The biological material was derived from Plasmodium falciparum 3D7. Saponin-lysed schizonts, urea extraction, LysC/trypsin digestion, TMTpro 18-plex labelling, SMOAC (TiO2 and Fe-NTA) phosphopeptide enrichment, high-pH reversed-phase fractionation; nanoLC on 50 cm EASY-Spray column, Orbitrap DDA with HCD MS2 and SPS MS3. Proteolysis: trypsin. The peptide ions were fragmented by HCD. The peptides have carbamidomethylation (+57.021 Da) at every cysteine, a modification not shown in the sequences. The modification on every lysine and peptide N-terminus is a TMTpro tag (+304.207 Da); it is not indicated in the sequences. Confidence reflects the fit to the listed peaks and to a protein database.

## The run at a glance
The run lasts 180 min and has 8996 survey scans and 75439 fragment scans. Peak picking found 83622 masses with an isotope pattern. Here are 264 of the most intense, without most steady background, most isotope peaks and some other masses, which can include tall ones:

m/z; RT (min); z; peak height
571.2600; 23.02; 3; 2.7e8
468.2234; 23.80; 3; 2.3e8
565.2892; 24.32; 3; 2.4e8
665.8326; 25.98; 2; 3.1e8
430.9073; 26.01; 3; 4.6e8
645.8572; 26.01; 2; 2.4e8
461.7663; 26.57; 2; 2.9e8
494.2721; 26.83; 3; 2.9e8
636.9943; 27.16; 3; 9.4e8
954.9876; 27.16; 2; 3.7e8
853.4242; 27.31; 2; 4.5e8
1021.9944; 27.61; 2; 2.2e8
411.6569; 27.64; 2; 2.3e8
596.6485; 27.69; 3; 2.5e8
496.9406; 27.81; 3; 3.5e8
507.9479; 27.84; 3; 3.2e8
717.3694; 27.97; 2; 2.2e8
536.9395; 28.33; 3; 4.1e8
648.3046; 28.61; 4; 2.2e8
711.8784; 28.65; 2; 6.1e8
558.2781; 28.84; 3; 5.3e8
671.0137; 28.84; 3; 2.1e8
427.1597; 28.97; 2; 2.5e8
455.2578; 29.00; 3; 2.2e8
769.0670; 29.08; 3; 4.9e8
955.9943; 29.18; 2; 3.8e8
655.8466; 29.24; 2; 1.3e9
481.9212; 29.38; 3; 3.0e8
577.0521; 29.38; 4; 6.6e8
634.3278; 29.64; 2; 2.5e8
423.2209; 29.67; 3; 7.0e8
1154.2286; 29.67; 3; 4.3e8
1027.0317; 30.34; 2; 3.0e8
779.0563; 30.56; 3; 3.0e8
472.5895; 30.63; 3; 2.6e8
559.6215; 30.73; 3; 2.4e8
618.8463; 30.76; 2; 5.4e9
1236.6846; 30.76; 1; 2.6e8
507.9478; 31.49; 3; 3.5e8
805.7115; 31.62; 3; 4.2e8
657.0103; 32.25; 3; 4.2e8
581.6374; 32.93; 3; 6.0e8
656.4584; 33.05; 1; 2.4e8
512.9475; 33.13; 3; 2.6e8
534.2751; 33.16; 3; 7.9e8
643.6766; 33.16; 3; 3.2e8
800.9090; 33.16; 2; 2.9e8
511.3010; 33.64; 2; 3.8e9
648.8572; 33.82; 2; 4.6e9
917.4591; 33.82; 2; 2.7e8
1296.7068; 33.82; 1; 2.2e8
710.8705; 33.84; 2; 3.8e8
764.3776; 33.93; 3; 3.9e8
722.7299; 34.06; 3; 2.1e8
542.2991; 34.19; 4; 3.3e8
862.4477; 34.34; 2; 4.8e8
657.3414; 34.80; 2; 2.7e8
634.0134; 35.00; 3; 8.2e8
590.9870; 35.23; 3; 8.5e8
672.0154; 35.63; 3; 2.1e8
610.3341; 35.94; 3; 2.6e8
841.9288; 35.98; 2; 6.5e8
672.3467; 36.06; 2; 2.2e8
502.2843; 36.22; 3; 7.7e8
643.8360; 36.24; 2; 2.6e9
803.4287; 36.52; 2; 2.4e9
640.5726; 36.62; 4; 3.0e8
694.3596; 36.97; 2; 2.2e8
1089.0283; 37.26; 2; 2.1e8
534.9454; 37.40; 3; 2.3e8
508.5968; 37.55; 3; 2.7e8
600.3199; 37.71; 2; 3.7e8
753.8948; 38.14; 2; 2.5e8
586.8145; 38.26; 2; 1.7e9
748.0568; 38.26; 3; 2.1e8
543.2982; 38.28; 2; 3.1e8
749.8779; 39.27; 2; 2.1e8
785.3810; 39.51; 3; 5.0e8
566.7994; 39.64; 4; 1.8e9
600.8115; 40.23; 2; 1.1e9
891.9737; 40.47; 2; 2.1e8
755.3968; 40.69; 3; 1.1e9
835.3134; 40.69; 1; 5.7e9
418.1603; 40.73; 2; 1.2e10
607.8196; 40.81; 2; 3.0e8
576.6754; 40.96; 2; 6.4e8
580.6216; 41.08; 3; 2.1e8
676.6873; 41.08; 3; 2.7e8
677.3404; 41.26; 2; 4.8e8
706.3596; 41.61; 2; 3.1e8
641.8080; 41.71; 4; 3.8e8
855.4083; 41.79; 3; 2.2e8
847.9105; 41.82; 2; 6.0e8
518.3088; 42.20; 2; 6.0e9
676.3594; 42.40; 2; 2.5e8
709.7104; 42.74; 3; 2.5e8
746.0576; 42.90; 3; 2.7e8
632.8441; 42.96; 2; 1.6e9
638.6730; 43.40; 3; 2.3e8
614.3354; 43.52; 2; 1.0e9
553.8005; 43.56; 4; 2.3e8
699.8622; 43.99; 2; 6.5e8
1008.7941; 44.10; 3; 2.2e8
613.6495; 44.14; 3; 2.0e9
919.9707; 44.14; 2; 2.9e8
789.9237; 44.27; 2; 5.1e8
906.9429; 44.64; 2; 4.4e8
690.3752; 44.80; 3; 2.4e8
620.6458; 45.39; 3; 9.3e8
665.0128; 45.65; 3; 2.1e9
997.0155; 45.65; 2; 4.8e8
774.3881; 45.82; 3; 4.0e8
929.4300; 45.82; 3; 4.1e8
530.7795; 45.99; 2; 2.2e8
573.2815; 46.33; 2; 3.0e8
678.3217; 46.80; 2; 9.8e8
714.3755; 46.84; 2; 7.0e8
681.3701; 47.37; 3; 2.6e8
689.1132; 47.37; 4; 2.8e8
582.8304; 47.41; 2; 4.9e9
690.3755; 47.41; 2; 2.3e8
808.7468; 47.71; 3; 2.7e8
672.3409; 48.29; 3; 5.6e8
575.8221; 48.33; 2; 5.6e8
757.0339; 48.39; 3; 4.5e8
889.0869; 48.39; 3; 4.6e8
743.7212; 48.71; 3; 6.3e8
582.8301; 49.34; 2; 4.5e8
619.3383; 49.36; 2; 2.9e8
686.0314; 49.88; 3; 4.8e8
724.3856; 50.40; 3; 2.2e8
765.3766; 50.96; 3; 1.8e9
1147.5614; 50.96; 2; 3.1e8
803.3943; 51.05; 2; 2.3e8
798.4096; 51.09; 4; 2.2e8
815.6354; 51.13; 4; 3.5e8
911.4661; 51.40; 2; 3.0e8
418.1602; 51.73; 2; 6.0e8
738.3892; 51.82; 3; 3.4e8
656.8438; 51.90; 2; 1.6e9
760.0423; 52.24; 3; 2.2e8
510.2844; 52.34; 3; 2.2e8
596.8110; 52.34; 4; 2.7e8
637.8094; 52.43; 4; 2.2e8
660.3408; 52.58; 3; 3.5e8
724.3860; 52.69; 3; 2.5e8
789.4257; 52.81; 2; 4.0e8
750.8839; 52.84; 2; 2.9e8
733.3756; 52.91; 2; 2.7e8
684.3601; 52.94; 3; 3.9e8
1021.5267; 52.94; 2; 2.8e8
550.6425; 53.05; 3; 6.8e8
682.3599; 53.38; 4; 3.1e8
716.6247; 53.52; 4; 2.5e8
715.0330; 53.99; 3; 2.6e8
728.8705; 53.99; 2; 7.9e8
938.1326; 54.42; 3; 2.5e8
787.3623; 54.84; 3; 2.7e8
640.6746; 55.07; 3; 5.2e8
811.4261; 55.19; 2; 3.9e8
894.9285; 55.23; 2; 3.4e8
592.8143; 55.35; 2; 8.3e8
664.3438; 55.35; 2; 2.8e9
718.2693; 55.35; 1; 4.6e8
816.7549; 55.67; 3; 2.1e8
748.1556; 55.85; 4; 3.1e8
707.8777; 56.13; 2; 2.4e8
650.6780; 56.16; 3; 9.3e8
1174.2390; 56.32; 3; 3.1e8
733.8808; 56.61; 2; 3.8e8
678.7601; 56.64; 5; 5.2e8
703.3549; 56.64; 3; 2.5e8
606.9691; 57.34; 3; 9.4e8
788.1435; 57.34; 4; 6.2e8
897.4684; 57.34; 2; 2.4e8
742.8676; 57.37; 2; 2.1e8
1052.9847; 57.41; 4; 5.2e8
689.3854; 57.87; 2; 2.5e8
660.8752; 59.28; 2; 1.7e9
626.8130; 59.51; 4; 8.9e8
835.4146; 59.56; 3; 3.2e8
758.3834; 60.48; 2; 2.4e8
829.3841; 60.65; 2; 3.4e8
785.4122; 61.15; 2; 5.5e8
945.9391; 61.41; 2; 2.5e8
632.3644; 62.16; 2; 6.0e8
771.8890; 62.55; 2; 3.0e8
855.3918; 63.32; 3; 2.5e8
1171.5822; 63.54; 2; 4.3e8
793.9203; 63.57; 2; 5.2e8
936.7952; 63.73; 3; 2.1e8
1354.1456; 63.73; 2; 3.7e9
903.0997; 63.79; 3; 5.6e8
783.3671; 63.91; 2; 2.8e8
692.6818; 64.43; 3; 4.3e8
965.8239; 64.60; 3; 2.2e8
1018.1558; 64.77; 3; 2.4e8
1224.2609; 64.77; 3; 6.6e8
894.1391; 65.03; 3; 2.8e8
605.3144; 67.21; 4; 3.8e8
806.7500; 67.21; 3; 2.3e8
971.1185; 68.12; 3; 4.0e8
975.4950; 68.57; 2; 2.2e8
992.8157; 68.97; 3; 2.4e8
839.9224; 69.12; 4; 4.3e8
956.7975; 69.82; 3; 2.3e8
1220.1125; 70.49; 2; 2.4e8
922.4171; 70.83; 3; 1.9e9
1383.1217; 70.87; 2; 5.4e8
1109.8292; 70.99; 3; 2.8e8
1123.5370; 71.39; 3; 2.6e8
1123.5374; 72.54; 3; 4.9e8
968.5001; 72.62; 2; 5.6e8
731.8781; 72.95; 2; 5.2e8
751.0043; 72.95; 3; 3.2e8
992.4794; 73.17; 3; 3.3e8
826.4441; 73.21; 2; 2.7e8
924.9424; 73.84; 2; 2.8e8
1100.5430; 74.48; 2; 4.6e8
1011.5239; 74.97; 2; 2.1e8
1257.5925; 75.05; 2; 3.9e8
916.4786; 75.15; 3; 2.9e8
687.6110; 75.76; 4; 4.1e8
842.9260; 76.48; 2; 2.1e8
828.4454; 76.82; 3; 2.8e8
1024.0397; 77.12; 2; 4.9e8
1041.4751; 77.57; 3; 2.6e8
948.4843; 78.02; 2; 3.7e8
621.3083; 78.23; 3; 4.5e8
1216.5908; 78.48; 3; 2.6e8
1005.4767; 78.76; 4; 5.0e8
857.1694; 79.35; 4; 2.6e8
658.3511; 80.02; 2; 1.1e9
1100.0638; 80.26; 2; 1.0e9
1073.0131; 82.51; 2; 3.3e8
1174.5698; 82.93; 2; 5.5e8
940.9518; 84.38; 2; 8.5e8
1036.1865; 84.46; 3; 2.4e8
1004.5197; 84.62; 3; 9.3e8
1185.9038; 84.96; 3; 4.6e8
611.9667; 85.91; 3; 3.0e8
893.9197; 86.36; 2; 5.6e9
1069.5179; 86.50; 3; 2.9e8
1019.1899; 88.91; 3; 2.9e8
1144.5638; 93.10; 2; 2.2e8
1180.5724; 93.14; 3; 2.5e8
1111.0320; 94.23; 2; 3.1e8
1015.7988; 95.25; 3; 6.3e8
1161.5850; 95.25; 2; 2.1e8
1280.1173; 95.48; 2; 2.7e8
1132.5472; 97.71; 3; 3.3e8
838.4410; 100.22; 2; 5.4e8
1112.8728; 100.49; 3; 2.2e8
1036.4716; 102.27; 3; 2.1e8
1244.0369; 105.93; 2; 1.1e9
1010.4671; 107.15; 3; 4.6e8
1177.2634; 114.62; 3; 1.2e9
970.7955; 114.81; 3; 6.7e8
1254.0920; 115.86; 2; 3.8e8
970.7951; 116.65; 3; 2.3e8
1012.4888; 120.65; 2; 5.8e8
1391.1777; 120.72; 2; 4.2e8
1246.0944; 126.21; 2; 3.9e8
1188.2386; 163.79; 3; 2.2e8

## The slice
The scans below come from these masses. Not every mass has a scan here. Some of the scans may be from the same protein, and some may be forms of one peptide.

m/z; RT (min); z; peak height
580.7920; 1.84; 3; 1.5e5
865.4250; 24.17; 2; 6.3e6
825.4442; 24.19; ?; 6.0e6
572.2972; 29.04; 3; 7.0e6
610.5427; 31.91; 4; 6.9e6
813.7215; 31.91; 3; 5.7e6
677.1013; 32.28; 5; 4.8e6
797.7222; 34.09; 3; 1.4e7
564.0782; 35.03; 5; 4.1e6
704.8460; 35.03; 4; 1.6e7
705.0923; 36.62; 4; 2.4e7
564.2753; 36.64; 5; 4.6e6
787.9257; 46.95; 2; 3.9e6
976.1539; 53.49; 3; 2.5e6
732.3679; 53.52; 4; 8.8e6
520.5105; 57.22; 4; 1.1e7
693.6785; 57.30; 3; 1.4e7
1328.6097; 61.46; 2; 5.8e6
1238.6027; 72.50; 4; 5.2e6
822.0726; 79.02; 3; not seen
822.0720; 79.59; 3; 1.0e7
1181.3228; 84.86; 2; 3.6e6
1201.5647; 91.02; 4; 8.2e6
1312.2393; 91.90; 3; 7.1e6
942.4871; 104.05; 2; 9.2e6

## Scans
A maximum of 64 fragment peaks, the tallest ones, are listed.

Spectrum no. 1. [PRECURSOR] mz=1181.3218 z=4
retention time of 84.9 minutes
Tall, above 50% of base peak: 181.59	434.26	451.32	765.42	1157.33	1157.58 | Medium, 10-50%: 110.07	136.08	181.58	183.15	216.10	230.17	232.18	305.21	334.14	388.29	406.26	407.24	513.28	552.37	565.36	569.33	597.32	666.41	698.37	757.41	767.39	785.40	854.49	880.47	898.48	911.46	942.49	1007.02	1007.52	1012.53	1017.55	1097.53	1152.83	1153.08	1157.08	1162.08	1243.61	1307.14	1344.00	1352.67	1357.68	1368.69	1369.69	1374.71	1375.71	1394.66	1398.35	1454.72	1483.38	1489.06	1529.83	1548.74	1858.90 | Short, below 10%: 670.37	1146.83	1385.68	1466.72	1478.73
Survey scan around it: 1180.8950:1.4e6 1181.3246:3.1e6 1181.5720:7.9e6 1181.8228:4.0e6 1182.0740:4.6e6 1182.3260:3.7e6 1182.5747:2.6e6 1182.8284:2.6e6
Interpretation: EYTSINTNNSSSVPLGRGESVDEVAS[Phospho]DGIARDYSTNTK (65%); EYTSINT[Phospho]NNSSSVPLGRGESVDEVASDGIARDYSTNTK (5%); EYTSINTNNS[Phospho]SSVPLGRGESVDEVASDGIARDYSTNTK (5%); EYTSINTNNSSSVPLGRGES[Phospho]VDEVASDGIARDYSTNTK (5%)
Too few site-determining ions to place the modification firmly.
Protein: Trs120/TRAPPC9 first Ig-like domain-containing protein (PF3D7_0719900, Q8IBQ3), if the peptide is right
Assignments for the leading candidate: 136.08 [Imm-Y], 216.10 [int. NT], 305.21 [cleaved tag], 406.26 [a(1)], 434.26 [b(1)], 451.32 [y(1)], 552.37 [y(2)], 569.33 [a(2)], 597.32 [b(2)], 666.41 [y(3)], 670.37 [a(3)], 698.37 [b(3)], 757.41 [a(4)], 765.42 [y(11)²⁺], 767.39 [b(4)-H2O], 785.40 [b(4)], 854.49 [y(5)], 880.47 [b(5)-H2O], 898.48 [b(5)], 942.49 [y(15)-H3PO4²⁺], 1007.02 [y(16)-H3PO4²⁺], 1007.52 [y(16)-H3PO4²⁺ isotope], 1012.53 [b(6)], 1017.55 [y(6)], 1157.58 [y(19)-H3PO4²⁺], 1529.83 [y(11)]

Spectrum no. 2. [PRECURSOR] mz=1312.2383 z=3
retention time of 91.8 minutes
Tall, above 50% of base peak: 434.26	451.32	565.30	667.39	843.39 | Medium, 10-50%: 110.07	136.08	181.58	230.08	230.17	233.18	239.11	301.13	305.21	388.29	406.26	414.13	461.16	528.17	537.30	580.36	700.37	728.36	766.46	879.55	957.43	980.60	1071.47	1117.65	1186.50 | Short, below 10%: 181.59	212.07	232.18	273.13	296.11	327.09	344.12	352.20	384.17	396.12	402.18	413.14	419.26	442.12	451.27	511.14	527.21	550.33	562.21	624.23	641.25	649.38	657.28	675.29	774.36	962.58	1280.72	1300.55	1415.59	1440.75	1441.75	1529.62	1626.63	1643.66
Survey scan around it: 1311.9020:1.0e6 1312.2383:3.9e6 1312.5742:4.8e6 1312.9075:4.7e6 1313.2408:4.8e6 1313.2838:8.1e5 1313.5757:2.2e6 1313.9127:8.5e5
Interpretation: EMYDNNDNNDNINS[Phospho]NDDICYHTLVSEK (99%)
Protein: Trs120/TRAPPC9 first Ig-like domain-containing protein (PF3D7_0719900, Q8IBQ3)
Assignments: 110.07 [Imm-H], 136.08 [Imm-Y], 230.08 [int. DN], 239.11 [int. HT], 273.13 [int. YH-CO], 301.13 [int. YH], 305.21 [cleaved tag], 344.12 [int. DNN], 352.20 [int. HTL], 384.17 [int. YHT-H2O], 402.18 [int. YHT], 406.26 [a(1)], 434.26 [b(1)], 451.27 [int. HTLV], 451.32 [y(1)], 461.16 [int. CYH], 537.30 [a(2)], 550.33 [y(7)-H2O²⁺], 562.21 [int. CYHT], 565.30 [b(2)], 580.36 [y(2)], 649.38 [y(3)-H2O], 667.39 [y(3)], 700.37 [a(3)], 728.36 [b(3)], 766.46 [y(4)], 843.39 [b(4)], 879.55 [y(5)], 957.43 [b(5)], 962.58 [y(6)-H2O], 980.60 [y(6)], 1071.47 [b(6)], 1117.65 [y(7)], 1186.50 [b(7)], 1280.72 [y(8)], 1300.55 [b(8)], 1440.75 [y(9)], 1441.75 [y(9) isotope], 1529.62 [b(10)], 1626.63 [b(11)-NH3], 1643.66 [b(11)]

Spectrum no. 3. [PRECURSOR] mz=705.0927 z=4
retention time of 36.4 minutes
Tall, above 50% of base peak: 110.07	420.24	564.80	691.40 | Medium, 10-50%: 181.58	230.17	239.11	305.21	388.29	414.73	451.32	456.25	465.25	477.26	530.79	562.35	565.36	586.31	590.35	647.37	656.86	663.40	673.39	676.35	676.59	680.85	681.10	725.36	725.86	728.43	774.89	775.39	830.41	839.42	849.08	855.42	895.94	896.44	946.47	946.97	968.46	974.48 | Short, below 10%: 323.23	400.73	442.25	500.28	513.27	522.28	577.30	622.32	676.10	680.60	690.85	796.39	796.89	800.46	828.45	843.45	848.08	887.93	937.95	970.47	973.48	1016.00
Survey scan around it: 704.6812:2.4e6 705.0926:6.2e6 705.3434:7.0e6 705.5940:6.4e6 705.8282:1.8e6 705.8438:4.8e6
Interpretation: N[Deamidated]GIT[Phospho]HTNQVSHDERDYNK (85%)
Protein: Trs120/TRAPPC9 first Ig-like domain-containing protein (PF3D7_0719900, Q8IBQ3)
Assignments: 110.07 [Imm-H], 239.11 [int. HT], 305.21 [cleaved tag], 420.24 [b(1)], 451.32 [y(1)], 456.25 [b(6)-H3PO4²⁺], 477.26 [b(2)], 500.28 [y(5)²⁺], 513.27 [b(7)-H3PO4²⁺], 562.35 [a(3)], 564.80 [y(6)²⁺], 565.36 [y(2)], 577.30 [b(8)-H3PO4²⁺], 590.35 [b(3)], 622.32 [y(7)²⁺], 673.39 [b(4)-H3PO4], 680.60 [parent-H3PO4⁴⁺], 680.85 [parent-H3PO4⁴⁺ isotope], 681.10 [parent-H3PO4⁴⁺ 2nd isotope], 690.85 [y(8)²⁺], 725.36 [y(9)-H2O²⁺], 725.86 [y(9)-H2O²⁺ isotope], 728.43 [y(3)], 774.89 [y(10)-H2O²⁺], 775.39 [y(10)-H2O²⁺ isotope], 796.39 [b(12)-H3PO4²⁺], 796.89 [b(12)-H3PO4²⁺ isotope], 839.42 [y(11)-NH3²⁺], 843.45 [y(4)], 895.94 [y(12)-H2O²⁺], 896.44 [y(12)-NH3²⁺], 946.47 [y(13)-H2O²⁺], 946.97 [y(13)-H2O²⁺ isotope]

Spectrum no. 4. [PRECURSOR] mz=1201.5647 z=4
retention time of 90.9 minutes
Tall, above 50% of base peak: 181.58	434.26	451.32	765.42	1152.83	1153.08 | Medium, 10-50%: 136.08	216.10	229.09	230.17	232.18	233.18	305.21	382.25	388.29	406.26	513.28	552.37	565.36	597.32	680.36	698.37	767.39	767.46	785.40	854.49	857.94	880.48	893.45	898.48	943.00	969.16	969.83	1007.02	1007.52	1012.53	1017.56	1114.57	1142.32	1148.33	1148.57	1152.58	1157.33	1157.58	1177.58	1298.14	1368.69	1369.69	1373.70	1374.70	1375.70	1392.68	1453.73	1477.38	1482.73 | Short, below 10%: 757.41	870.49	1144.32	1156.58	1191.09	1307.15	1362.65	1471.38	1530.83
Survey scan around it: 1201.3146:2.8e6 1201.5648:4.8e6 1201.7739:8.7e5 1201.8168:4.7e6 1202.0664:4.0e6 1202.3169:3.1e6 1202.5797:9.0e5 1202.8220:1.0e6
Interpretation: EYTSINTNNS[Phospho]SSVPLGRGESVDEVAS[Phospho]DGIARDYSTNTK via the M+1 peak (15%); EYTSINT[Phospho]NNSSSVPLGRGESVDEVAS[Phospho]DGIARDYSTNTK via the M+1 peak (15%); EYTSINTNNSS[Phospho]SVPLGRGESVDEVAS[Phospho]DGIARDYSTNTK via the M+1 peak (15%); EYTSINTNNSSS[Phospho]VPLGRGESVDEVAS[Phospho]DGIARDYSTNTK via the M+1 peak (10%)
Too few site-determining ions to place the modification firmly.
Protein: Trs120/TRAPPC9 first Ig-like domain-containing protein (PF3D7_0719900, Q8IBQ3), if the peptide is right
Assignments for the leading candidate: 136.08 [Imm-Y], 305.21 [cleaved tag], 406.26 [a(1)], 434.26 [b(1)], 451.32 [y(1)], 552.37 [y(2)], 597.32 [b(2)], 680.36 [y(9)²⁺], 698.37 [b(3)], 757.41 [a(4)], 765.42 [y(11)²⁺], 767.39 [b(4)-H2O], 767.46 [y(4)], 785.40 [b(4)], 854.49 [y(5)], 870.49 [a(5)], 880.48 [b(5)-H2O], 898.48 [b(5)], 1007.02 [y(16)-H3PO4²⁺], 1007.52 [y(16)-H3PO4²⁺ isotope], 1012.53 [b(6)], 1017.56 [y(6)], 1114.57 [y(7)-H2O], 1157.58 [y(19)-H3PO4²⁺]

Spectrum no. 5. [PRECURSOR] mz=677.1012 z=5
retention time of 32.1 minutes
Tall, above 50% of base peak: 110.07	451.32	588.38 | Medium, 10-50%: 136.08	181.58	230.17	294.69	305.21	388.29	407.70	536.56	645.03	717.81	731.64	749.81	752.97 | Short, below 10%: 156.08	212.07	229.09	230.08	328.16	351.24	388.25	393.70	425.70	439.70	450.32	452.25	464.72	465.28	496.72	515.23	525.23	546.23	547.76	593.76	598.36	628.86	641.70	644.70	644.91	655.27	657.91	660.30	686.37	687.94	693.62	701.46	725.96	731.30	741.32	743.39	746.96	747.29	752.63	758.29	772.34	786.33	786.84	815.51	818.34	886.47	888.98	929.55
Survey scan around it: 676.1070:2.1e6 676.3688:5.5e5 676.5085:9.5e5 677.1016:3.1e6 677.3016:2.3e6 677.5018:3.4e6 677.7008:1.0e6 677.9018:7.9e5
Interpretation: M[Oxidation]CEHNGHQS[Phospho]DHYNDNNVNNIHK (98%)
Protein: Trs120/TRAPPC9 first Ig-like domain-containing protein (PF3D7_0719900, Q8IBQ3)
Assignments: 110.07 [Imm-H], 136.08 [Imm-Y], 229.09 [int. NN], 230.08 [int. ND], 294.69 [y(2)²⁺], 305.21 [cleaved tag], 328.16 [int. NNV], 351.24 [y(3)²⁺], 439.70 [b(4)²⁺], 451.32 [y(1)], 452.25 [b(1)], 465.28 [y(5)²⁺], 496.72 [b(5)²⁺], 525.23 [b(6)²⁺], 588.38 [y(2)], 593.76 [b(7)²⁺], 628.86 [y(8)²⁺], 686.37 [y(9)²⁺], 701.46 [y(3)], 741.32 [b(3)], 743.39 [y(10)²⁺], 749.81 [b(10)-H3PO4²⁺], 815.51 [y(4)], 818.34 [b(11)-H3PO4²⁺], 929.55 [y(5)]

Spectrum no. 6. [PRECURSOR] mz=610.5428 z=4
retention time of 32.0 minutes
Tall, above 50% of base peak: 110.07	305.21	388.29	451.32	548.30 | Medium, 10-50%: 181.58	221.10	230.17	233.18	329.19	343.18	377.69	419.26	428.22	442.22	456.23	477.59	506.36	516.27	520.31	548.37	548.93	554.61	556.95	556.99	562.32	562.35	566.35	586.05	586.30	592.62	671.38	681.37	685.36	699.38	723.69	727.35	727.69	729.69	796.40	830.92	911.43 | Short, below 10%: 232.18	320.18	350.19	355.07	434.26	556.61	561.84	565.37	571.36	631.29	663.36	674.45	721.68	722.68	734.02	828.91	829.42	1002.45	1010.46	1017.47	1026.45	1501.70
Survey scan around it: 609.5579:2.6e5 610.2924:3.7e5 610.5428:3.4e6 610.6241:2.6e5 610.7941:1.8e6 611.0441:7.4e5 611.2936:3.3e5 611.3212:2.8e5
Interpretation: NEHS[Phospho]EKDDDDDK (99%)
Protein: Trs120/TRAPPC9 first Ig-like domain-containing protein (PF3D7_0719900, Q8IBQ3)
Assignments: 110.07 [Imm-H], 305.21 [cleaved tag], 343.18 [b(3)²⁺], 377.69 [b(4)-H3PO4²⁺], 419.26 [b(1)], 442.22 [b(5)-H3PO4²⁺], 451.32 [y(1)], 520.31 [a(2)], 548.30 [b(2)], 562.35 [int. EK], 566.35 [y(2)], 586.05 [parent-H3PO4⁴⁺], 586.30 [parent-H3PO4⁴⁺ isotope], 631.29 [y(10)³⁺], 663.36 [y(3)-H2O], 681.37 [y(3)], 685.36 [b(3)], 796.40 [y(4)], 828.91 [y(9)-H3PO4²⁺], 829.42 [y(9)-H3PO4²⁺ isotope], 911.43 [y(5)], 1002.45 [y(11)-NH3²⁺], 1026.45 [y(6)]

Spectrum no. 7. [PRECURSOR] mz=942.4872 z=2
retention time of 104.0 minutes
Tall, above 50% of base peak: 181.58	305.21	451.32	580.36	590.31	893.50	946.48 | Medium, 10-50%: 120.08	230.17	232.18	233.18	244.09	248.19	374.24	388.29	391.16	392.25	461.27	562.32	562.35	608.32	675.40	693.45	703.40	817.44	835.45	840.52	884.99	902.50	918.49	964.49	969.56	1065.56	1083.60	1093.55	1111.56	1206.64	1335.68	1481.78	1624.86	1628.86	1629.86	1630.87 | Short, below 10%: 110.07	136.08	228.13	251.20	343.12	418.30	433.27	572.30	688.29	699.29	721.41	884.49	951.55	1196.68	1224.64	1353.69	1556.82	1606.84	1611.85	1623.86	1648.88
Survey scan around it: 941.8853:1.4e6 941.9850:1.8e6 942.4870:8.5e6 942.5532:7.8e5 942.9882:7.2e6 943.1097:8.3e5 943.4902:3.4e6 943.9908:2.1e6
Interpretation: SS[Phospho]EINEFIEK (75%); S[Phospho]SEINEFIEK (20%)
Too few site-determining ions to place the modification firmly.
Protein: Trs120/TRAPPC9 first Ig-like domain-containing protein (PF3D7_0719900, Q8IBQ3)
Assignments for the leading candidate: 120.08 [Imm-F], 228.13 [int. IN], 244.09 [int. NE], 305.21 [cleaved tag], 391.16 [int. NEF], 392.25 [b(1)], 451.32 [y(1)], 461.27 [b(2)-H3PO4], 562.35 [y(2)-H2O], 580.36 [y(2)], 590.31 [b(3)-H3PO4], 688.29 [b(3)], 693.45 [y(3)], 703.40 [b(4)-H3PO4], 817.44 [b(5)-H3PO4], 840.52 [y(4)], 893.50 [parent-H3PO4²⁺], 946.48 [b(6)-H3PO4], 951.55 [y(5)-H2O], 969.56 [y(5)], 1083.60 [y(6)], 1093.55 [b(7)-H3PO4], 1196.68 [y(7)], 1206.64 [b(8)-H3PO4], 1335.68 [b(9)-H3PO4]

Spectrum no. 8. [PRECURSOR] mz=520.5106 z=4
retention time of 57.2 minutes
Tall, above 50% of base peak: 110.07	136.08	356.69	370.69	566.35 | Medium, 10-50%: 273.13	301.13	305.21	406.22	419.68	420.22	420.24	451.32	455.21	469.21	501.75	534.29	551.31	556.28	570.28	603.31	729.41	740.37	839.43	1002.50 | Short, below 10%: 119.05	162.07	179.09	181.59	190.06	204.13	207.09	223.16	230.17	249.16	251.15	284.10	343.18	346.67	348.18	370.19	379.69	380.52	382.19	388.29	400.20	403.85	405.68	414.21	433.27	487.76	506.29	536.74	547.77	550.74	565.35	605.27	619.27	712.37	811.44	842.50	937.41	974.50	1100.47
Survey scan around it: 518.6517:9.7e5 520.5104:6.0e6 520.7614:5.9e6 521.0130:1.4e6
Interpretation: DNS[Phospho]HVYHLYDK (99%)
Protein: Trs120/TRAPPC9 first Ig-like domain-containing protein (PF3D7_0719900, Q8IBQ3)
Assignments: 110.07 [Imm-H], 136.08 [Imm-Y], 223.16 [int. HL-CO], 251.15 [int. HL], 273.13 [int. YH-CO], 301.13 [int. YH], 305.21 [cleaved tag], 370.69 [b(4)-H3PO4²⁺], 400.20 [int. HVY], 414.21 [int. YHL], 419.68 [b(4)²⁺], 420.22 [b(5)-H3PO4²⁺], 420.24 [b(1)], 451.32 [y(1)], 469.21 [b(5)²⁺], 501.75 [b(6)-H3PO4²⁺], 506.29 [a(2)], 534.29 [b(2)], 550.74 [b(6)²⁺], 566.35 [y(2)], 570.28 [b(7)-H3PO4²⁺], 603.31 [b(3)-H3PO4], 619.27 [b(7)²⁺], 729.41 [y(3)], 740.37 [b(4)-H3PO4], 839.43 [b(5)-H3PO4], 842.50 [y(4)], 937.41 [b(5)], 1002.50 [b(6)-H3PO4], 1100.47 [b(6)]

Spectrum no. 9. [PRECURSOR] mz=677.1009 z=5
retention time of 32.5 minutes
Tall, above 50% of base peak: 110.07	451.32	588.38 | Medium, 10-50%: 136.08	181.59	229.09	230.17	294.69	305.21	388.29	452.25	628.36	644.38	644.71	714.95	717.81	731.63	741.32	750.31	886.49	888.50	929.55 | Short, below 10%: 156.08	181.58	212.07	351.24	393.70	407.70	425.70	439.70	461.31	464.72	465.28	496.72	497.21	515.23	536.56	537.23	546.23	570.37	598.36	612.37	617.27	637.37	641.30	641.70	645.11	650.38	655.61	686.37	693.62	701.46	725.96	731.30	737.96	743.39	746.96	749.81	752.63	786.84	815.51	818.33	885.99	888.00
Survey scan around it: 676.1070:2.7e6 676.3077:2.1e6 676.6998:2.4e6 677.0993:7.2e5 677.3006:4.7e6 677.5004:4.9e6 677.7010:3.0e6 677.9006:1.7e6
Same precursor as scan 5 and at about the same time. Shared peaks include scan 5's y(2)²⁺, y(3), y(3)²⁺, y(4), y(5), y(5)²⁺, y(9)²⁺ and y(10)²⁺.
Interpretation: M[Oxidation]CEHNGHQS[Phospho]DHYNDNNVNNIHK (98%)
Protein: Trs120/TRAPPC9 first Ig-like domain-containing protein (PF3D7_0719900, Q8IBQ3)
Assignments: 110.07 [Imm-H], 136.08 [Imm-Y], 229.09 [int. NN], 294.69 [y(2)²⁺], 305.21 [cleaved tag], 351.24 [y(3)²⁺], 439.70 [b(4)²⁺], 451.32 [y(1)], 452.25 [b(1)], 465.28 [y(5)²⁺], 496.72 [b(5)²⁺], 570.37 [y(2)-H2O], 588.38 [y(2)], 686.37 [y(9)²⁺], 701.46 [y(3)], 741.32 [b(3)], 743.39 [y(10)²⁺], 749.81 [b(10)-H3PO4²⁺], 815.51 [y(4)], 818.33 [b(11)-H3PO4²⁺], 929.55 [y(5)]

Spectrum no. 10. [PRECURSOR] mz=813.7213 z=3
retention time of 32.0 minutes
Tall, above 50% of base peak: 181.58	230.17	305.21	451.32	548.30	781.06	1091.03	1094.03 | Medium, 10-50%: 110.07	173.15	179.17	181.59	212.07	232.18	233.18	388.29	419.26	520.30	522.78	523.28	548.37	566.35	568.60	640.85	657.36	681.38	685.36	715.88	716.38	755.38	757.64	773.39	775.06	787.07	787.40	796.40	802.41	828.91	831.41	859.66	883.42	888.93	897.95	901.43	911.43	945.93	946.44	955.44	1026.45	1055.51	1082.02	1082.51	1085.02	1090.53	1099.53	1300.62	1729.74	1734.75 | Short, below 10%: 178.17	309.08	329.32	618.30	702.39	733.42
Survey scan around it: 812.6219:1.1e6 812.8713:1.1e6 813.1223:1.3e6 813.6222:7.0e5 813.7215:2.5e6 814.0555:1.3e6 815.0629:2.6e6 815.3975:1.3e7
Same neutral mass as scan 6, in a different charge state and at about the same time. The peaks in common include that scan's b(2), b(3), y(1), y(2), y(3), y(4), y(5) and y(6).
Interpretation: NEHS[Phospho]EKDDDDDK (99%)
Protein: Trs120/TRAPPC9 first Ig-like domain-containing protein (PF3D7_0719900, Q8IBQ3)
Assignments: 110.07 [Imm-H], 305.21 [cleaved tag], 419.26 [b(1)], 451.32 [y(1)], 520.30 [a(2)], 548.30 [b(2)], 566.35 [y(2)], 657.36 [a(3)], 681.38 [y(3)], 685.36 [b(3)], 715.88 [b(7)-H3PO4²⁺], 716.38 [b(7)-H3PO4²⁺ isotope], 773.39 [b(8)-H3PO4²⁺], 781.06 [parent-H3PO4³⁺], 796.40 [y(4)], 828.91 [y(9)-H3PO4²⁺], 883.42 [b(5)-H3PO4], 911.43 [y(5)], 945.93 [b(11)-H3PO4²⁺], 946.44 [y(10)²⁺], 1026.45 [y(6)]

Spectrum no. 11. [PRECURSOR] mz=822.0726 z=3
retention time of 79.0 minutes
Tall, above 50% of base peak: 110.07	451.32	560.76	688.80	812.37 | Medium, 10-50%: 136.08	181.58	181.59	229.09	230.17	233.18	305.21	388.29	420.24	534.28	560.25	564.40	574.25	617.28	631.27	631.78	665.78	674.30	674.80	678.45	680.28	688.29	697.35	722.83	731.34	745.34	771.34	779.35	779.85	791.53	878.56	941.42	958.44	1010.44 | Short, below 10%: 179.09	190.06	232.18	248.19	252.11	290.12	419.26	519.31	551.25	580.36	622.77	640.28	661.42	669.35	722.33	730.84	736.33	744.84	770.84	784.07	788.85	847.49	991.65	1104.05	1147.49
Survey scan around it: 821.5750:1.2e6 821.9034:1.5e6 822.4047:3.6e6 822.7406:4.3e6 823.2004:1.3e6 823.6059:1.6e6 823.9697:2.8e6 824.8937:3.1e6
Interpretation: DNYDES[Phospho]HNNISLNLK (99%)
Protein: Trs120/TRAPPC9 first Ig-like domain-containing protein (PF3D7_0719900, Q8IBQ3)
Assignments: 110.07 [Imm-H], 136.08 [Imm-Y], 229.09 [int. NN], 252.11 [int. HN], 305.21 [cleaved tag], 420.24 [b(1)], 451.32 [y(1)], 534.28 [b(2)], 564.40 [y(2)], 574.25 [b(7)-H3PO4²⁺], 631.27 [b(8)-H3PO4²⁺], 631.78 [b(8)-H3PO4²⁺ isotope], 661.42 [y(3)-NH3], 669.35 [a(3)], 678.45 [y(3)], 688.29 [b(9)-H3PO4²⁺], 688.80 [b(9)-H3PO4²⁺ isotope], 697.35 [b(3)], 744.84 [b(10)-H3PO4²⁺], 745.34 [b(10)-H3PO4²⁺ isotope], 791.53 [y(4)], 812.37 [b(4)], 878.56 [y(5)], 941.42 [b(5)], 991.65 [y(6)], 1010.44 [b(6)-H3PO4], 1147.49 [b(7)-H3PO4]

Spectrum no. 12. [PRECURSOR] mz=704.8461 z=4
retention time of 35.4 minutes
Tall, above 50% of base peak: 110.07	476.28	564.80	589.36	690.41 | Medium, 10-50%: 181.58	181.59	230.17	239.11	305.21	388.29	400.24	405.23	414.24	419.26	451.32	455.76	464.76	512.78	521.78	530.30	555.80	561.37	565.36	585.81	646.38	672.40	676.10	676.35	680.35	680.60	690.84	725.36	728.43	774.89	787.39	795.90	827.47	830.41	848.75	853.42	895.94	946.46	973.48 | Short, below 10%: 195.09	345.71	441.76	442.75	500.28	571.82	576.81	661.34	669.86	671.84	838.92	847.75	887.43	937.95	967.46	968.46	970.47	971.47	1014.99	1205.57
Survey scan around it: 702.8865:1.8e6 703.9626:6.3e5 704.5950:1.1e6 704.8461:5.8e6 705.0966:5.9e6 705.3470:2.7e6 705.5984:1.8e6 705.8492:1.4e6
Against scan 3, the neutral mass is about 0.99 Da lighter. Shared peaks include scan 3's y(1), y(2), y(3), y(5)²⁺, y(6)²⁺ and y(8)²⁺. Shifted by that mass: scan 3's b(1) to 419.26, b(2) to 476.28, b(3) to 589.36.
Interpretation: NGITHTNQVS[Phospho]HDERDYNK (99%)
Protein: Trs120/TRAPPC9 first Ig-like domain-containing protein (PF3D7_0719900, Q8IBQ3)
Assignments: 110.07 [Imm-H], 239.11 [int. TH], 305.21 [cleaved tag], 405.23 [b(5)-H2O²⁺], 414.24 [b(5)²⁺], 419.26 [b(1)], 451.32 [y(1)], 455.76 [b(6)-H2O²⁺], 464.76 [b(6)²⁺], 476.28 [b(2)], 500.28 [y(5)²⁺], 512.78 [b(7)-H2O²⁺], 521.78 [b(7)²⁺], 555.80 [y(6)-H2O²⁺], 561.37 [a(3)], 564.80 [y(6)²⁺], 565.36 [y(2)], 576.81 [b(8)-H2O²⁺], 585.81 [b(8)²⁺], 589.36 [b(3)], 669.86 [b(10)-H3PO4²⁺], 672.40 [b(4)-H2O], 680.35 [parent-H3PO4⁴⁺], 680.60 [parent-H3PO4⁴⁺ isotope], 690.41 [b(4)], 690.84 [y(8)²⁺], 725.36 [y(9)-H3PO4²⁺], 728.43 [y(3)], 774.89 [y(10)-H3PO4²⁺], 795.90 [b(12)-H3PO4²⁺], 827.47 [b(5)], 838.92 [y(11)-H3PO4²⁺], 895.94 [y(12)-H3PO4²⁺], 946.46 [y(13)-H3PO4²⁺], 1014.99 [y(14)-H3PO4²⁺]

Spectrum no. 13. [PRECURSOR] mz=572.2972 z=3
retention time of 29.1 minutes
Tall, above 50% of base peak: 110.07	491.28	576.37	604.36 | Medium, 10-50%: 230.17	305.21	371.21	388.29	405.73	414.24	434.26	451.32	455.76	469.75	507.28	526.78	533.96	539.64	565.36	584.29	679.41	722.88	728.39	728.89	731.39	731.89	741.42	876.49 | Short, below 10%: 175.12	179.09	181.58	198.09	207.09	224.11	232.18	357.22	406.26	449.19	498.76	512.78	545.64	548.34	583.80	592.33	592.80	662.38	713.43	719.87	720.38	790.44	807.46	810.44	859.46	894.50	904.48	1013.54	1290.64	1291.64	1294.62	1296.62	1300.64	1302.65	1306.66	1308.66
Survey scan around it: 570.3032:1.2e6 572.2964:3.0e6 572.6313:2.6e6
Interpretation: EGLHS[Phospho]QNNK (99%)
Protein: Trs120/TRAPPC9 first Ig-like domain-containing protein (PF3D7_0719900, Q8IBQ3)
Assignments: 110.07 [Imm-H], 305.21 [cleaved tag], 371.21 [b(4)²⁺], 405.73 [b(5)-H3PO4²⁺], 406.26 [a(1)], 434.26 [b(1)], 451.32 [y(1)], 469.75 [b(6)-H3PO4²⁺], 491.28 [b(2)], 507.28 [y(6)-H3PO4²⁺], 526.78 [b(7)-H3PO4²⁺], 539.64 [parent-H3PO4³⁺], 548.34 [y(2)-NH3], 565.36 [y(2)], 576.37 [a(3)], 583.80 [b(8)-H3PO4²⁺], 592.33 [y(8)-H3PO4²⁺], 604.36 [b(3)], 662.38 [y(3)-NH3], 679.41 [y(3)], 713.43 [a(4)], 741.42 [b(4)], 790.44 [y(4)-NH3], 807.46 [y(4)], 810.44 [b(5)-H3PO4], 876.49 [y(5)-H3PO4], 1013.54 [y(6)-H3PO4]

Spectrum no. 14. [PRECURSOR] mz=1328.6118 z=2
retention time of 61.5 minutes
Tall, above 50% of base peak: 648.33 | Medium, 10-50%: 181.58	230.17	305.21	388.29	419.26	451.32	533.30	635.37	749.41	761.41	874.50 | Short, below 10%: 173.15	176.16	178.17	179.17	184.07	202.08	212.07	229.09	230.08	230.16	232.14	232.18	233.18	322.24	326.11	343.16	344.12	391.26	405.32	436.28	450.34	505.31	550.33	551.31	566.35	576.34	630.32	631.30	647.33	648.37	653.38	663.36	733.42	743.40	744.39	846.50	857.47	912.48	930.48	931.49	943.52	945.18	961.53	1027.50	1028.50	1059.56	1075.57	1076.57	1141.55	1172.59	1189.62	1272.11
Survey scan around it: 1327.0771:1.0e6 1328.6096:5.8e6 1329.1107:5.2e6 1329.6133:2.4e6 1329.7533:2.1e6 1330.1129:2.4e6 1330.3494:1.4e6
Interpretation: NNDIISNNNNNDYNS[Phospho]DK (99%)
Protein: Trs120/TRAPPC9 first Ig-like domain-containing protein (PF3D7_0719900, Q8IBQ3)
Assignments: 184.07 [int. SN-H2O], 202.08 [int. SN], 229.09 [int. NN], 230.08 [int. ND], 305.21 [cleaved tag], 343.16 [int. NDI], 344.12 [int. NND], 391.26 [a(1)], 419.26 [b(1)], 451.32 [y(1)], 505.31 [a(2)], 533.30 [b(2)], 566.35 [y(2)], 630.32 [b(3)-H2O], 631.30 [b(3)-NH3], 635.37 [y(3)-H3PO4], 648.33 [b(3)], 733.42 [a(4)], 743.40 [b(4)-H2O], 744.39 [b(4)-NH3], 749.41 [y(4)-H3PO4], 761.41 [b(4)], 846.50 [a(5)], 857.47 [b(5)-NH3], 874.50 [b(5)], 912.48 [y(5)-H3PO4], 943.52 [b(6)-H2O], 961.53 [b(6)], 1027.50 [y(6)-H3PO4], 1028.50 [y(6)-H3PO4 isotope], 1075.57 [b(7)], 1076.57 [b(7) isotope], 1141.55 [y(7)-H3PO4], 1172.59 [b(8)-NH3], 1189.62 [b(8)]

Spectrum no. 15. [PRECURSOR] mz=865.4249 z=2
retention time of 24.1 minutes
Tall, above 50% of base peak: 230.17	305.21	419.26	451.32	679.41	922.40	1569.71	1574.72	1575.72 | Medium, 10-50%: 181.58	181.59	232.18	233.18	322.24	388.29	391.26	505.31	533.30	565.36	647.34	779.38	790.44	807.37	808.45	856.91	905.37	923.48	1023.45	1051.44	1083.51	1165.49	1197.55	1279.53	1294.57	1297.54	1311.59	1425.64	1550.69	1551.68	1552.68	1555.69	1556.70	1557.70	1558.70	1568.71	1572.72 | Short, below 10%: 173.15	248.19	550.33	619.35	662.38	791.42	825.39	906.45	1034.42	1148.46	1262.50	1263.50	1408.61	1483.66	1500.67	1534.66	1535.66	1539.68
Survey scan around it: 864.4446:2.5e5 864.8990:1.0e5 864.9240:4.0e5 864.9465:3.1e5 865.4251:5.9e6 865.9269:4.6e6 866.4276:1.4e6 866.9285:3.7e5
Interpretation: NNNCDENNK (99%)
Protein: Trs120/TRAPPC9 first Ig-like domain-containing protein (PF3D7_0719900, Q8IBQ3)
Assignments: 305.21 [cleaved tag], 391.26 [a(1)], 419.26 [b(1)], 451.32 [y(1)], 505.31 [a(2)], 533.30 [b(2)], 565.36 [y(2)], 619.35 [a(3)], 647.34 [b(3)], 662.38 [y(3)-NH3], 679.41 [y(3)], 779.38 [a(4)], 790.44 [y(4)-H2O], 791.42 [y(4)-NH3], 807.37 [b(4)], 808.45 [y(4)], 856.91 [parent-NH3²⁺], 905.37 [b(5)-NH3], 906.45 [y(5)-NH3], 922.40 [b(5)], 923.48 [y(5)], 1023.45 [a(6)], 1034.42 [b(6)-NH3], 1051.44 [b(6)], 1083.51 [y(6)], 1148.46 [b(7)-NH3], 1165.49 [b(7)], 1197.55 [y(7)], 1262.50 [b(8)-NH3], 1263.50 [b(8)-NH3 isotope], 1279.53 [b(8)], 1294.57 [y(8)-NH3], 1311.59 [y(8)]

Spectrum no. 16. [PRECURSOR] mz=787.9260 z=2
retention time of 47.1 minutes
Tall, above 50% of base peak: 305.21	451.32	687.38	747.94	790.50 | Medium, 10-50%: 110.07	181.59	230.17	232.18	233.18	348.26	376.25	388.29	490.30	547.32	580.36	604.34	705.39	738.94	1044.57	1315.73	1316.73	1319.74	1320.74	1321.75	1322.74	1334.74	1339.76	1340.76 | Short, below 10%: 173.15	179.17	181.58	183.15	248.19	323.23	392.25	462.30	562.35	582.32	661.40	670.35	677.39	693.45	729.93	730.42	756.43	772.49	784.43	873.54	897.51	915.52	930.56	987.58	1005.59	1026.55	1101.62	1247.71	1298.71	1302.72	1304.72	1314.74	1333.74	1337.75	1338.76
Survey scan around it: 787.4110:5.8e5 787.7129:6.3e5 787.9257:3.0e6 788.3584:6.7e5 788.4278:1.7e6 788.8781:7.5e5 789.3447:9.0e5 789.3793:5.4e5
Interpretation: ANGGT[Phospho]PIEK (99%)
Protein: 60S ribosomal protein L13 (PF3D7_0814000, Q8IAX6)
Assignments: 305.21 [cleaved tag], 348.26 [a(1)], 376.25 [b(1)], 451.32 [y(1)], 462.30 [a(2)], 490.30 [b(2)], 547.32 [b(3)], 562.35 [y(2)-H2O], 580.36 [y(2)], 604.34 [b(4)], 687.38 [b(5)-H3PO4], 693.45 [y(3)], 738.94 [parent-H3PO4²⁺], 772.49 [y(4)-H2O], 784.43 [b(6)-H3PO4], 790.50 [y(4)], 873.54 [y(5)-H3PO4], 897.51 [b(7)-H3PO4], 930.56 [y(6)-H3PO4], 987.58 [y(7)-H3PO4], 1026.55 [b(8)-H3PO4], 1101.62 [y(8)-H3PO4]

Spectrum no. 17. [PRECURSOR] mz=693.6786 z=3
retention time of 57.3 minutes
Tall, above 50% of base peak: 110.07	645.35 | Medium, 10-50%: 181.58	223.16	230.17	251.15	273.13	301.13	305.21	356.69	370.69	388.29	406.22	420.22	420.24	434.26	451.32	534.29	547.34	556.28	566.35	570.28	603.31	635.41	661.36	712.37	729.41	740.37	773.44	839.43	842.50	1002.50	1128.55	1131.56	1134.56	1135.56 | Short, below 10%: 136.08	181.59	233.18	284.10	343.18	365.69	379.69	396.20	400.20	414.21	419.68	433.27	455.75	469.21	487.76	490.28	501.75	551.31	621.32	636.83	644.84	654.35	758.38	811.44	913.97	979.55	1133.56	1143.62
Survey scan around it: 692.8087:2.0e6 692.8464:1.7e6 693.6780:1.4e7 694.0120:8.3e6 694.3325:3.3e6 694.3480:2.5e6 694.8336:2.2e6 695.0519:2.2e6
Same neutral mass as scan 8, at another charge and at about the same time. Shared peaks include that scan's b(1), b(2), b(4)²⁺, b(5)²⁺, y(1), y(2), y(3) and y(4).
Interpretation: DNS[Phospho]HVYHLYDK (99%)
Protein: Trs120/TRAPPC9 first Ig-like domain-containing protein (PF3D7_0719900, Q8IBQ3)
Assignments: 110.07 [Imm-H], 136.08 [Imm-Y], 223.16 [int. HL-CO], 251.15 [int. HL], 273.13 [int. YH-CO], 301.13 [int. YH], 305.21 [cleaved tag], 370.69 [b(4)-H3PO4²⁺], 400.20 [int. HVY], 414.21 [int. YHL], 419.68 [b(4)²⁺], 420.22 [b(5)-H3PO4²⁺], 420.24 [b(1)], 451.32 [y(1)], 469.21 [b(5)²⁺], 490.28 [y(5)²⁺], 501.75 [b(6)-H3PO4²⁺], 534.29 [b(2)], 566.35 [y(2)], 570.28 [b(7)-H3PO4²⁺], 603.31 [b(3)-H3PO4], 729.41 [y(3)], 740.37 [b(4)-H3PO4], 839.43 [b(5)-H3PO4], 842.50 [y(4)], 979.55 [y(5)], 1002.50 [b(6)-H3PO4]

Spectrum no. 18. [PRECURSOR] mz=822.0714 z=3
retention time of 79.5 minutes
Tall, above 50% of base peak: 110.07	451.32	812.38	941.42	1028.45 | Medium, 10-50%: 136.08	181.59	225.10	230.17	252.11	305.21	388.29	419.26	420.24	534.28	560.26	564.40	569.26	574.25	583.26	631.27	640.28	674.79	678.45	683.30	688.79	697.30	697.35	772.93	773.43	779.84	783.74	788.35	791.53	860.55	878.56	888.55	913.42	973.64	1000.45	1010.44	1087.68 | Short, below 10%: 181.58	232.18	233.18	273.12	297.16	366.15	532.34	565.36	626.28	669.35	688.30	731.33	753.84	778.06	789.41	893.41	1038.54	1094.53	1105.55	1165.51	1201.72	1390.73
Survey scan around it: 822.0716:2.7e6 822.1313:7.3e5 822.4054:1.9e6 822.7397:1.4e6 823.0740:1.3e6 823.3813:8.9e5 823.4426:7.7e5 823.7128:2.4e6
The same precursor as scan 11 and at about the same time. A modification may sit on another residue here, which would move the fragments between the two sites. Recurring here: scan 11's b(2), b(3), b(4), b(5), y(1), y(2), y(3) and y(4).
Interpretation: DNYDESHNNIS[Phospho]LNLK (99%)
Protein: Trs120/TRAPPC9 first Ig-like domain-containing protein (PF3D7_0719900, Q8IBQ3)
Assignments: 110.07 [Imm-H], 136.08 [Imm-Y], 225.10 [int. SH], 252.11 [int. HN], 305.21 [cleaved tag], 366.15 [int. HNN], 420.24 [b(1)], 451.32 [y(1)], 534.28 [b(2)], 564.40 [y(2)], 574.25 [b(7)-H2O²⁺], 583.26 [b(7)²⁺], 631.27 [b(8)-H2O²⁺], 640.28 [b(8)²⁺], 669.35 [a(3)], 678.45 [y(3)], 688.30 [b(9)-H2O²⁺], 688.79 [b(9)-NH3²⁺], 697.30 [b(9)²⁺], 697.35 [b(3)], 753.84 [b(10)²⁺], 788.35 [b(11)-H3PO4²⁺], 789.41 [parent-H3PO4³⁺], 791.53 [y(4)], 812.38 [b(4)], 860.55 [y(5)-H3PO4], 913.42 [a(5)], 941.42 [b(5)], 973.64 [y(6)-H3PO4], 1000.45 [a(6)], 1010.44 [b(6)-H2O], 1028.45 [b(6)], 1087.68 [y(7)-H3PO4], 1165.51 [b(7)], 1201.72 [y(8)-H3PO4]

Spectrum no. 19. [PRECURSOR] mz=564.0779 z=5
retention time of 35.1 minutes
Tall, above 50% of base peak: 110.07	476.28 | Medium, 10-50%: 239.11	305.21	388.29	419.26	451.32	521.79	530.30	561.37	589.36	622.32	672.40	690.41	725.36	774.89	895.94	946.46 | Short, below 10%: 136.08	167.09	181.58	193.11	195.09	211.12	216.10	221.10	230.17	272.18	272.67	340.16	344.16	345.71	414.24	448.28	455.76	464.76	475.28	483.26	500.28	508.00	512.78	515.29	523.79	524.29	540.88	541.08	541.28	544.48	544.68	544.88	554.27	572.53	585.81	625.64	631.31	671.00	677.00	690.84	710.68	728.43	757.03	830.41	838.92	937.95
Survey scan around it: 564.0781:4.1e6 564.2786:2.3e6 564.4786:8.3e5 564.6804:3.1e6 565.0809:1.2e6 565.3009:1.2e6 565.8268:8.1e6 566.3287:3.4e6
The same neutral mass as scan 12, at another charge and at about the same time. Recurring here: that scan's b(5)²⁺, b(6)²⁺, b(7)²⁺, b(8)²⁺, y(1), y(3), y(5)²⁺ and y(8)²⁺.
Interpretation: NGITHTNQVS[Phospho]HDERDYNK (99%)
Protein: Trs120/TRAPPC9 first Ig-like domain-containing protein (PF3D7_0719900, Q8IBQ3)
Assignments: 110.07 [Imm-H], 136.08 [Imm-Y], 211.12 [int. TH-CO], 216.10 [int. TN], 221.10 [int. TH-H2O], 239.11 [int. TH], 305.21 [cleaved tag], 340.16 [int. THT], 344.16 [int. TNQ], 414.24 [b(5)²⁺], 419.26 [b(1)], 448.28 [a(2)], 451.32 [y(1)], 455.76 [b(6)-H2O²⁺], 464.76 [b(6)²⁺], 476.28 [b(2)], 500.28 [y(5)²⁺], 512.78 [b(7)-H2O²⁺], 521.79 [b(7)²⁺], 544.48 [parent-H3PO4⁵⁺], 544.68 [parent-H3PO4⁵⁺ isotope], 544.88 [parent-H3PO4⁵⁺ 2nd isotope], 561.37 [a(3)], 585.81 [b(8)²⁺], 589.36 [b(3)], 622.32 [y(7)²⁺], 672.40 [b(4)-H2O], 690.41 [b(4)], 690.84 [y(8)²⁺], 725.36 [y(9)-H3PO4²⁺], 728.43 [y(3)], 774.89 [y(10)-H3PO4²⁺], 838.92 [y(11)-H3PO4²⁺], 895.94 [y(12)-H3PO4²⁺], 946.46 [y(13)-H3PO4²⁺]

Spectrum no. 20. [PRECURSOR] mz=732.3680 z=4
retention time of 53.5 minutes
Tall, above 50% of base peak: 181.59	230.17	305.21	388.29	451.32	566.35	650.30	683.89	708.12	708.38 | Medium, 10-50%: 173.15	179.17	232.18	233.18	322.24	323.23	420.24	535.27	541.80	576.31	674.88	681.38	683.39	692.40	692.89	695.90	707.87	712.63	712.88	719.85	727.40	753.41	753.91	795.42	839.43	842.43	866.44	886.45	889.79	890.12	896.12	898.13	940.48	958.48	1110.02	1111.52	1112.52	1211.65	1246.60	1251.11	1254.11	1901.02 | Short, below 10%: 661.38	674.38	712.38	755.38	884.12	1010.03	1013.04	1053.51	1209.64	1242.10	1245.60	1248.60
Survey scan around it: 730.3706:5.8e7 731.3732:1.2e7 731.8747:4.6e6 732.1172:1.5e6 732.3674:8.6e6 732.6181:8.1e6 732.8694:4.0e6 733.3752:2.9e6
Interpretation: DDDKS[Phospho]GDDKYNDDK (99%)
Protein: Trs120/TRAPPC9 first Ig-like domain-containing protein (PF3D7_0719900, Q8IBQ3)
Assignments: 305.21 [cleaved tag], 420.24 [b(1)], 451.32 [y(1)], 535.27 [b(2)], 541.80 [b(4)²⁺], 566.35 [y(2)], 576.31 [b(5)-H3PO4²⁺], 650.30 [b(3)], 681.38 [y(3)], 695.90 [y(6)²⁺], 707.87 [parent-H3PO4⁴⁺], 708.12 [parent-H3PO4⁴⁺ isotope], 708.38 [parent-H3PO4⁴⁺ 2nd isotope], 719.85 [b(8)-H3PO4²⁺], 753.41 [y(7)²⁺], 753.91 [y(7)²⁺ isotope], 795.42 [y(4)], 839.43 [y(9)²⁺], 940.48 [y(5)-H2O], 958.48 [y(5)], 1245.60 [y(13)-NH3²⁺], 1254.11 [y(13)²⁺]

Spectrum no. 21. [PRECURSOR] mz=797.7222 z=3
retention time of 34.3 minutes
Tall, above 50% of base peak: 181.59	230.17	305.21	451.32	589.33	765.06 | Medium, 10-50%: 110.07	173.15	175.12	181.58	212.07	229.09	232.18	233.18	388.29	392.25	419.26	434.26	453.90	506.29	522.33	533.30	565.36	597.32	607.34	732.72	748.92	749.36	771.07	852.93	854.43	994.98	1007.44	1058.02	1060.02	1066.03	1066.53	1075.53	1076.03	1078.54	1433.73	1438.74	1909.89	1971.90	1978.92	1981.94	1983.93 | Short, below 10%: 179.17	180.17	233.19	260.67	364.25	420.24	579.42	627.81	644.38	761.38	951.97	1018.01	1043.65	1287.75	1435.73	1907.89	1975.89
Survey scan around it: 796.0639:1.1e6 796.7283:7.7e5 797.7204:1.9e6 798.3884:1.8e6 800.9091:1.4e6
Interpretation: SNT[Phospho]CEENECKK (99%)
Protein: Trs120/TRAPPC9 first Ig-like domain-containing protein (PF3D7_0719900, Q8IBQ3)
Assignments: 305.21 [cleaved tag], 364.25 [a(1)], 392.25 [b(1)], 451.32 [y(1)], 506.29 [b(2)], 522.33 [y(3)²⁺], 589.33 [b(3)-H3PO4], 749.36 [b(4)-H3PO4], 765.06 [parent-H3PO4³⁺], 852.93 [y(8)²⁺], 1007.44 [b(6)-H3PO4], 1043.65 [y(3)]

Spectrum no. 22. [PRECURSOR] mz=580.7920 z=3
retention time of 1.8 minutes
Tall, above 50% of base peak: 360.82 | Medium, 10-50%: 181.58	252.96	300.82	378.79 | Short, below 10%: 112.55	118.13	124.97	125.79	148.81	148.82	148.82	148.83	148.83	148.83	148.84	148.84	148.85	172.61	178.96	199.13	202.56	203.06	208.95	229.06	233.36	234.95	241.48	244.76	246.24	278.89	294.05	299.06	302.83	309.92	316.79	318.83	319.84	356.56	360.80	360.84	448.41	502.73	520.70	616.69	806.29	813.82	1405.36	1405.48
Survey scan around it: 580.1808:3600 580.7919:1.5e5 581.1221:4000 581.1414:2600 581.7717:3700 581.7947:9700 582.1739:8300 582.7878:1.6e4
Interpretation: no peptide assigned

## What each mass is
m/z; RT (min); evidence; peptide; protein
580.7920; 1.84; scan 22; unassigned; -
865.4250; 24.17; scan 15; NNNCDENNK; Trs120/TRAPPC9 first Ig-like domain-containing protein (Q8IBQ3)
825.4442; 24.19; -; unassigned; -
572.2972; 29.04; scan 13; EGLHS[Phospho]QNNK; Trs120/TRAPPC9 first Ig-like domain-containing protein (Q8IBQ3)
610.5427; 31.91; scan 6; NEHS[Phospho]EKDDDDDK; Trs120/TRAPPC9 first Ig-like domain-containing protein (Q8IBQ3)
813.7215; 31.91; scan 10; NEHS[Phospho]EKDDDDDK; Trs120/TRAPPC9 first Ig-like domain-containing protein (Q8IBQ3)
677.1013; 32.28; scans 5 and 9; M[Oxidation]CEHNGHQS[Phospho]DHYNDNNVNNIHK; Trs120/TRAPPC9 first Ig-like domain-containing protein (Q8IBQ3)
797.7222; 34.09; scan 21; SNT[Phospho]CEENECKK; Trs120/TRAPPC9 first Ig-like domain-containing protein (Q8IBQ3)
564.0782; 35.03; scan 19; NGITHTNQVS[Phospho]HDERDYNK; Trs120/TRAPPC9 first Ig-like domain-containing protein (Q8IBQ3)
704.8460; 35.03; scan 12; NGITHTNQVS[Phospho]HDERDYNK; Trs120/TRAPPC9 first Ig-like domain-containing protein (Q8IBQ3)
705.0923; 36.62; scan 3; N[Deamidated]GIT[Phospho]HTNQVSHDERDYNK; Trs120/TRAPPC9 first Ig-like domain-containing protein (Q8IBQ3)
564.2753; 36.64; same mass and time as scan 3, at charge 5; N[Deamidated]GIT[Phospho]HTNQVSHDERDYNK; Trs120/TRAPPC9 first Ig-like domain-containing protein (Q8IBQ3)
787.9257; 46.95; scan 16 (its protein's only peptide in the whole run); ANGGT[Phospho]PIEK; 60S ribosomal protein L13 (Q8IAX6) (rests on one peptide)
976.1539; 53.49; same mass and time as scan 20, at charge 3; DDDKS[Phospho]GDDKYNDDK; Trs120/TRAPPC9 first Ig-like domain-containing protein (Q8IBQ3)
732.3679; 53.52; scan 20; DDDKS[Phospho]GDDKYNDDK; Trs120/TRAPPC9 first Ig-like domain-containing protein (Q8IBQ3)
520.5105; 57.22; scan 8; DNS[Phospho]HVYHLYDK; Trs120/TRAPPC9 first Ig-like domain-containing protein (Q8IBQ3)
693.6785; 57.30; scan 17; DNS[Phospho]HVYHLYDK; Trs120/TRAPPC9 first Ig-like domain-containing protein (Q8IBQ3)
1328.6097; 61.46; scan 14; NNDIISNNNNNDYNS[Phospho]DK; Trs120/TRAPPC9 first Ig-like domain-containing protein (Q8IBQ3)
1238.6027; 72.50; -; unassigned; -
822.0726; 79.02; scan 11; DNYDES[Phospho]HNNISLNLK; Trs120/TRAPPC9 first Ig-like domain-containing protein (Q8IBQ3)
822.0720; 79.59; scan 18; DNYDESHNNIS[Phospho]LNLK; Trs120/TRAPPC9 first Ig-like domain-containing protein (Q8IBQ3)
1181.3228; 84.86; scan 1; EYTSINTNNSSSVPLGRGESVDEVAS[Phospho]DGIARDYSTNTK (uncertain); Trs120/TRAPPC9 first Ig-like domain-containing protein (Q8IBQ3), if the peptide is right
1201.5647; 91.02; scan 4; EYTSINTNNS[Phospho]SSVPLGRGESVDEVAS[Phospho]DGIARDYSTNTK via the M+1 peak (only a guess); Trs120/TRAPPC9 first Ig-like domain-containing protein (Q8IBQ3), if the peptide is right
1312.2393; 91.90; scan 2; EMYDNNDNNDNINS[Phospho]NDDICYHTLVSEK; Trs120/TRAPPC9 first Ig-like domain-containing protein (Q8IBQ3)
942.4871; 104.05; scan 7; SS[Phospho]EINEFIEK (site uncertain); Trs120/TRAPPC9 first Ig-like domain-containing protein (Q8IBQ3)

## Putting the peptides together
- Scans 2, 3, 5, 6, 7, 8, 9, 10, 11, 12, 13, 14, 15, 17, 18, 19, 20 and 21: 12 peptides of Trs120/TRAPPC9 first Ig-like domain-containing protein (PF3D7_0719900, Q8IBQ3). These scans cover residues 206-214, 476-497, 614-631, 648-664, 791-801, 813-826, 997-1008, 2396-2406, 2433-2459, 2922-2930 and 3201-3225 of its 3401 residues. Scans 1 and 4 may belong here too.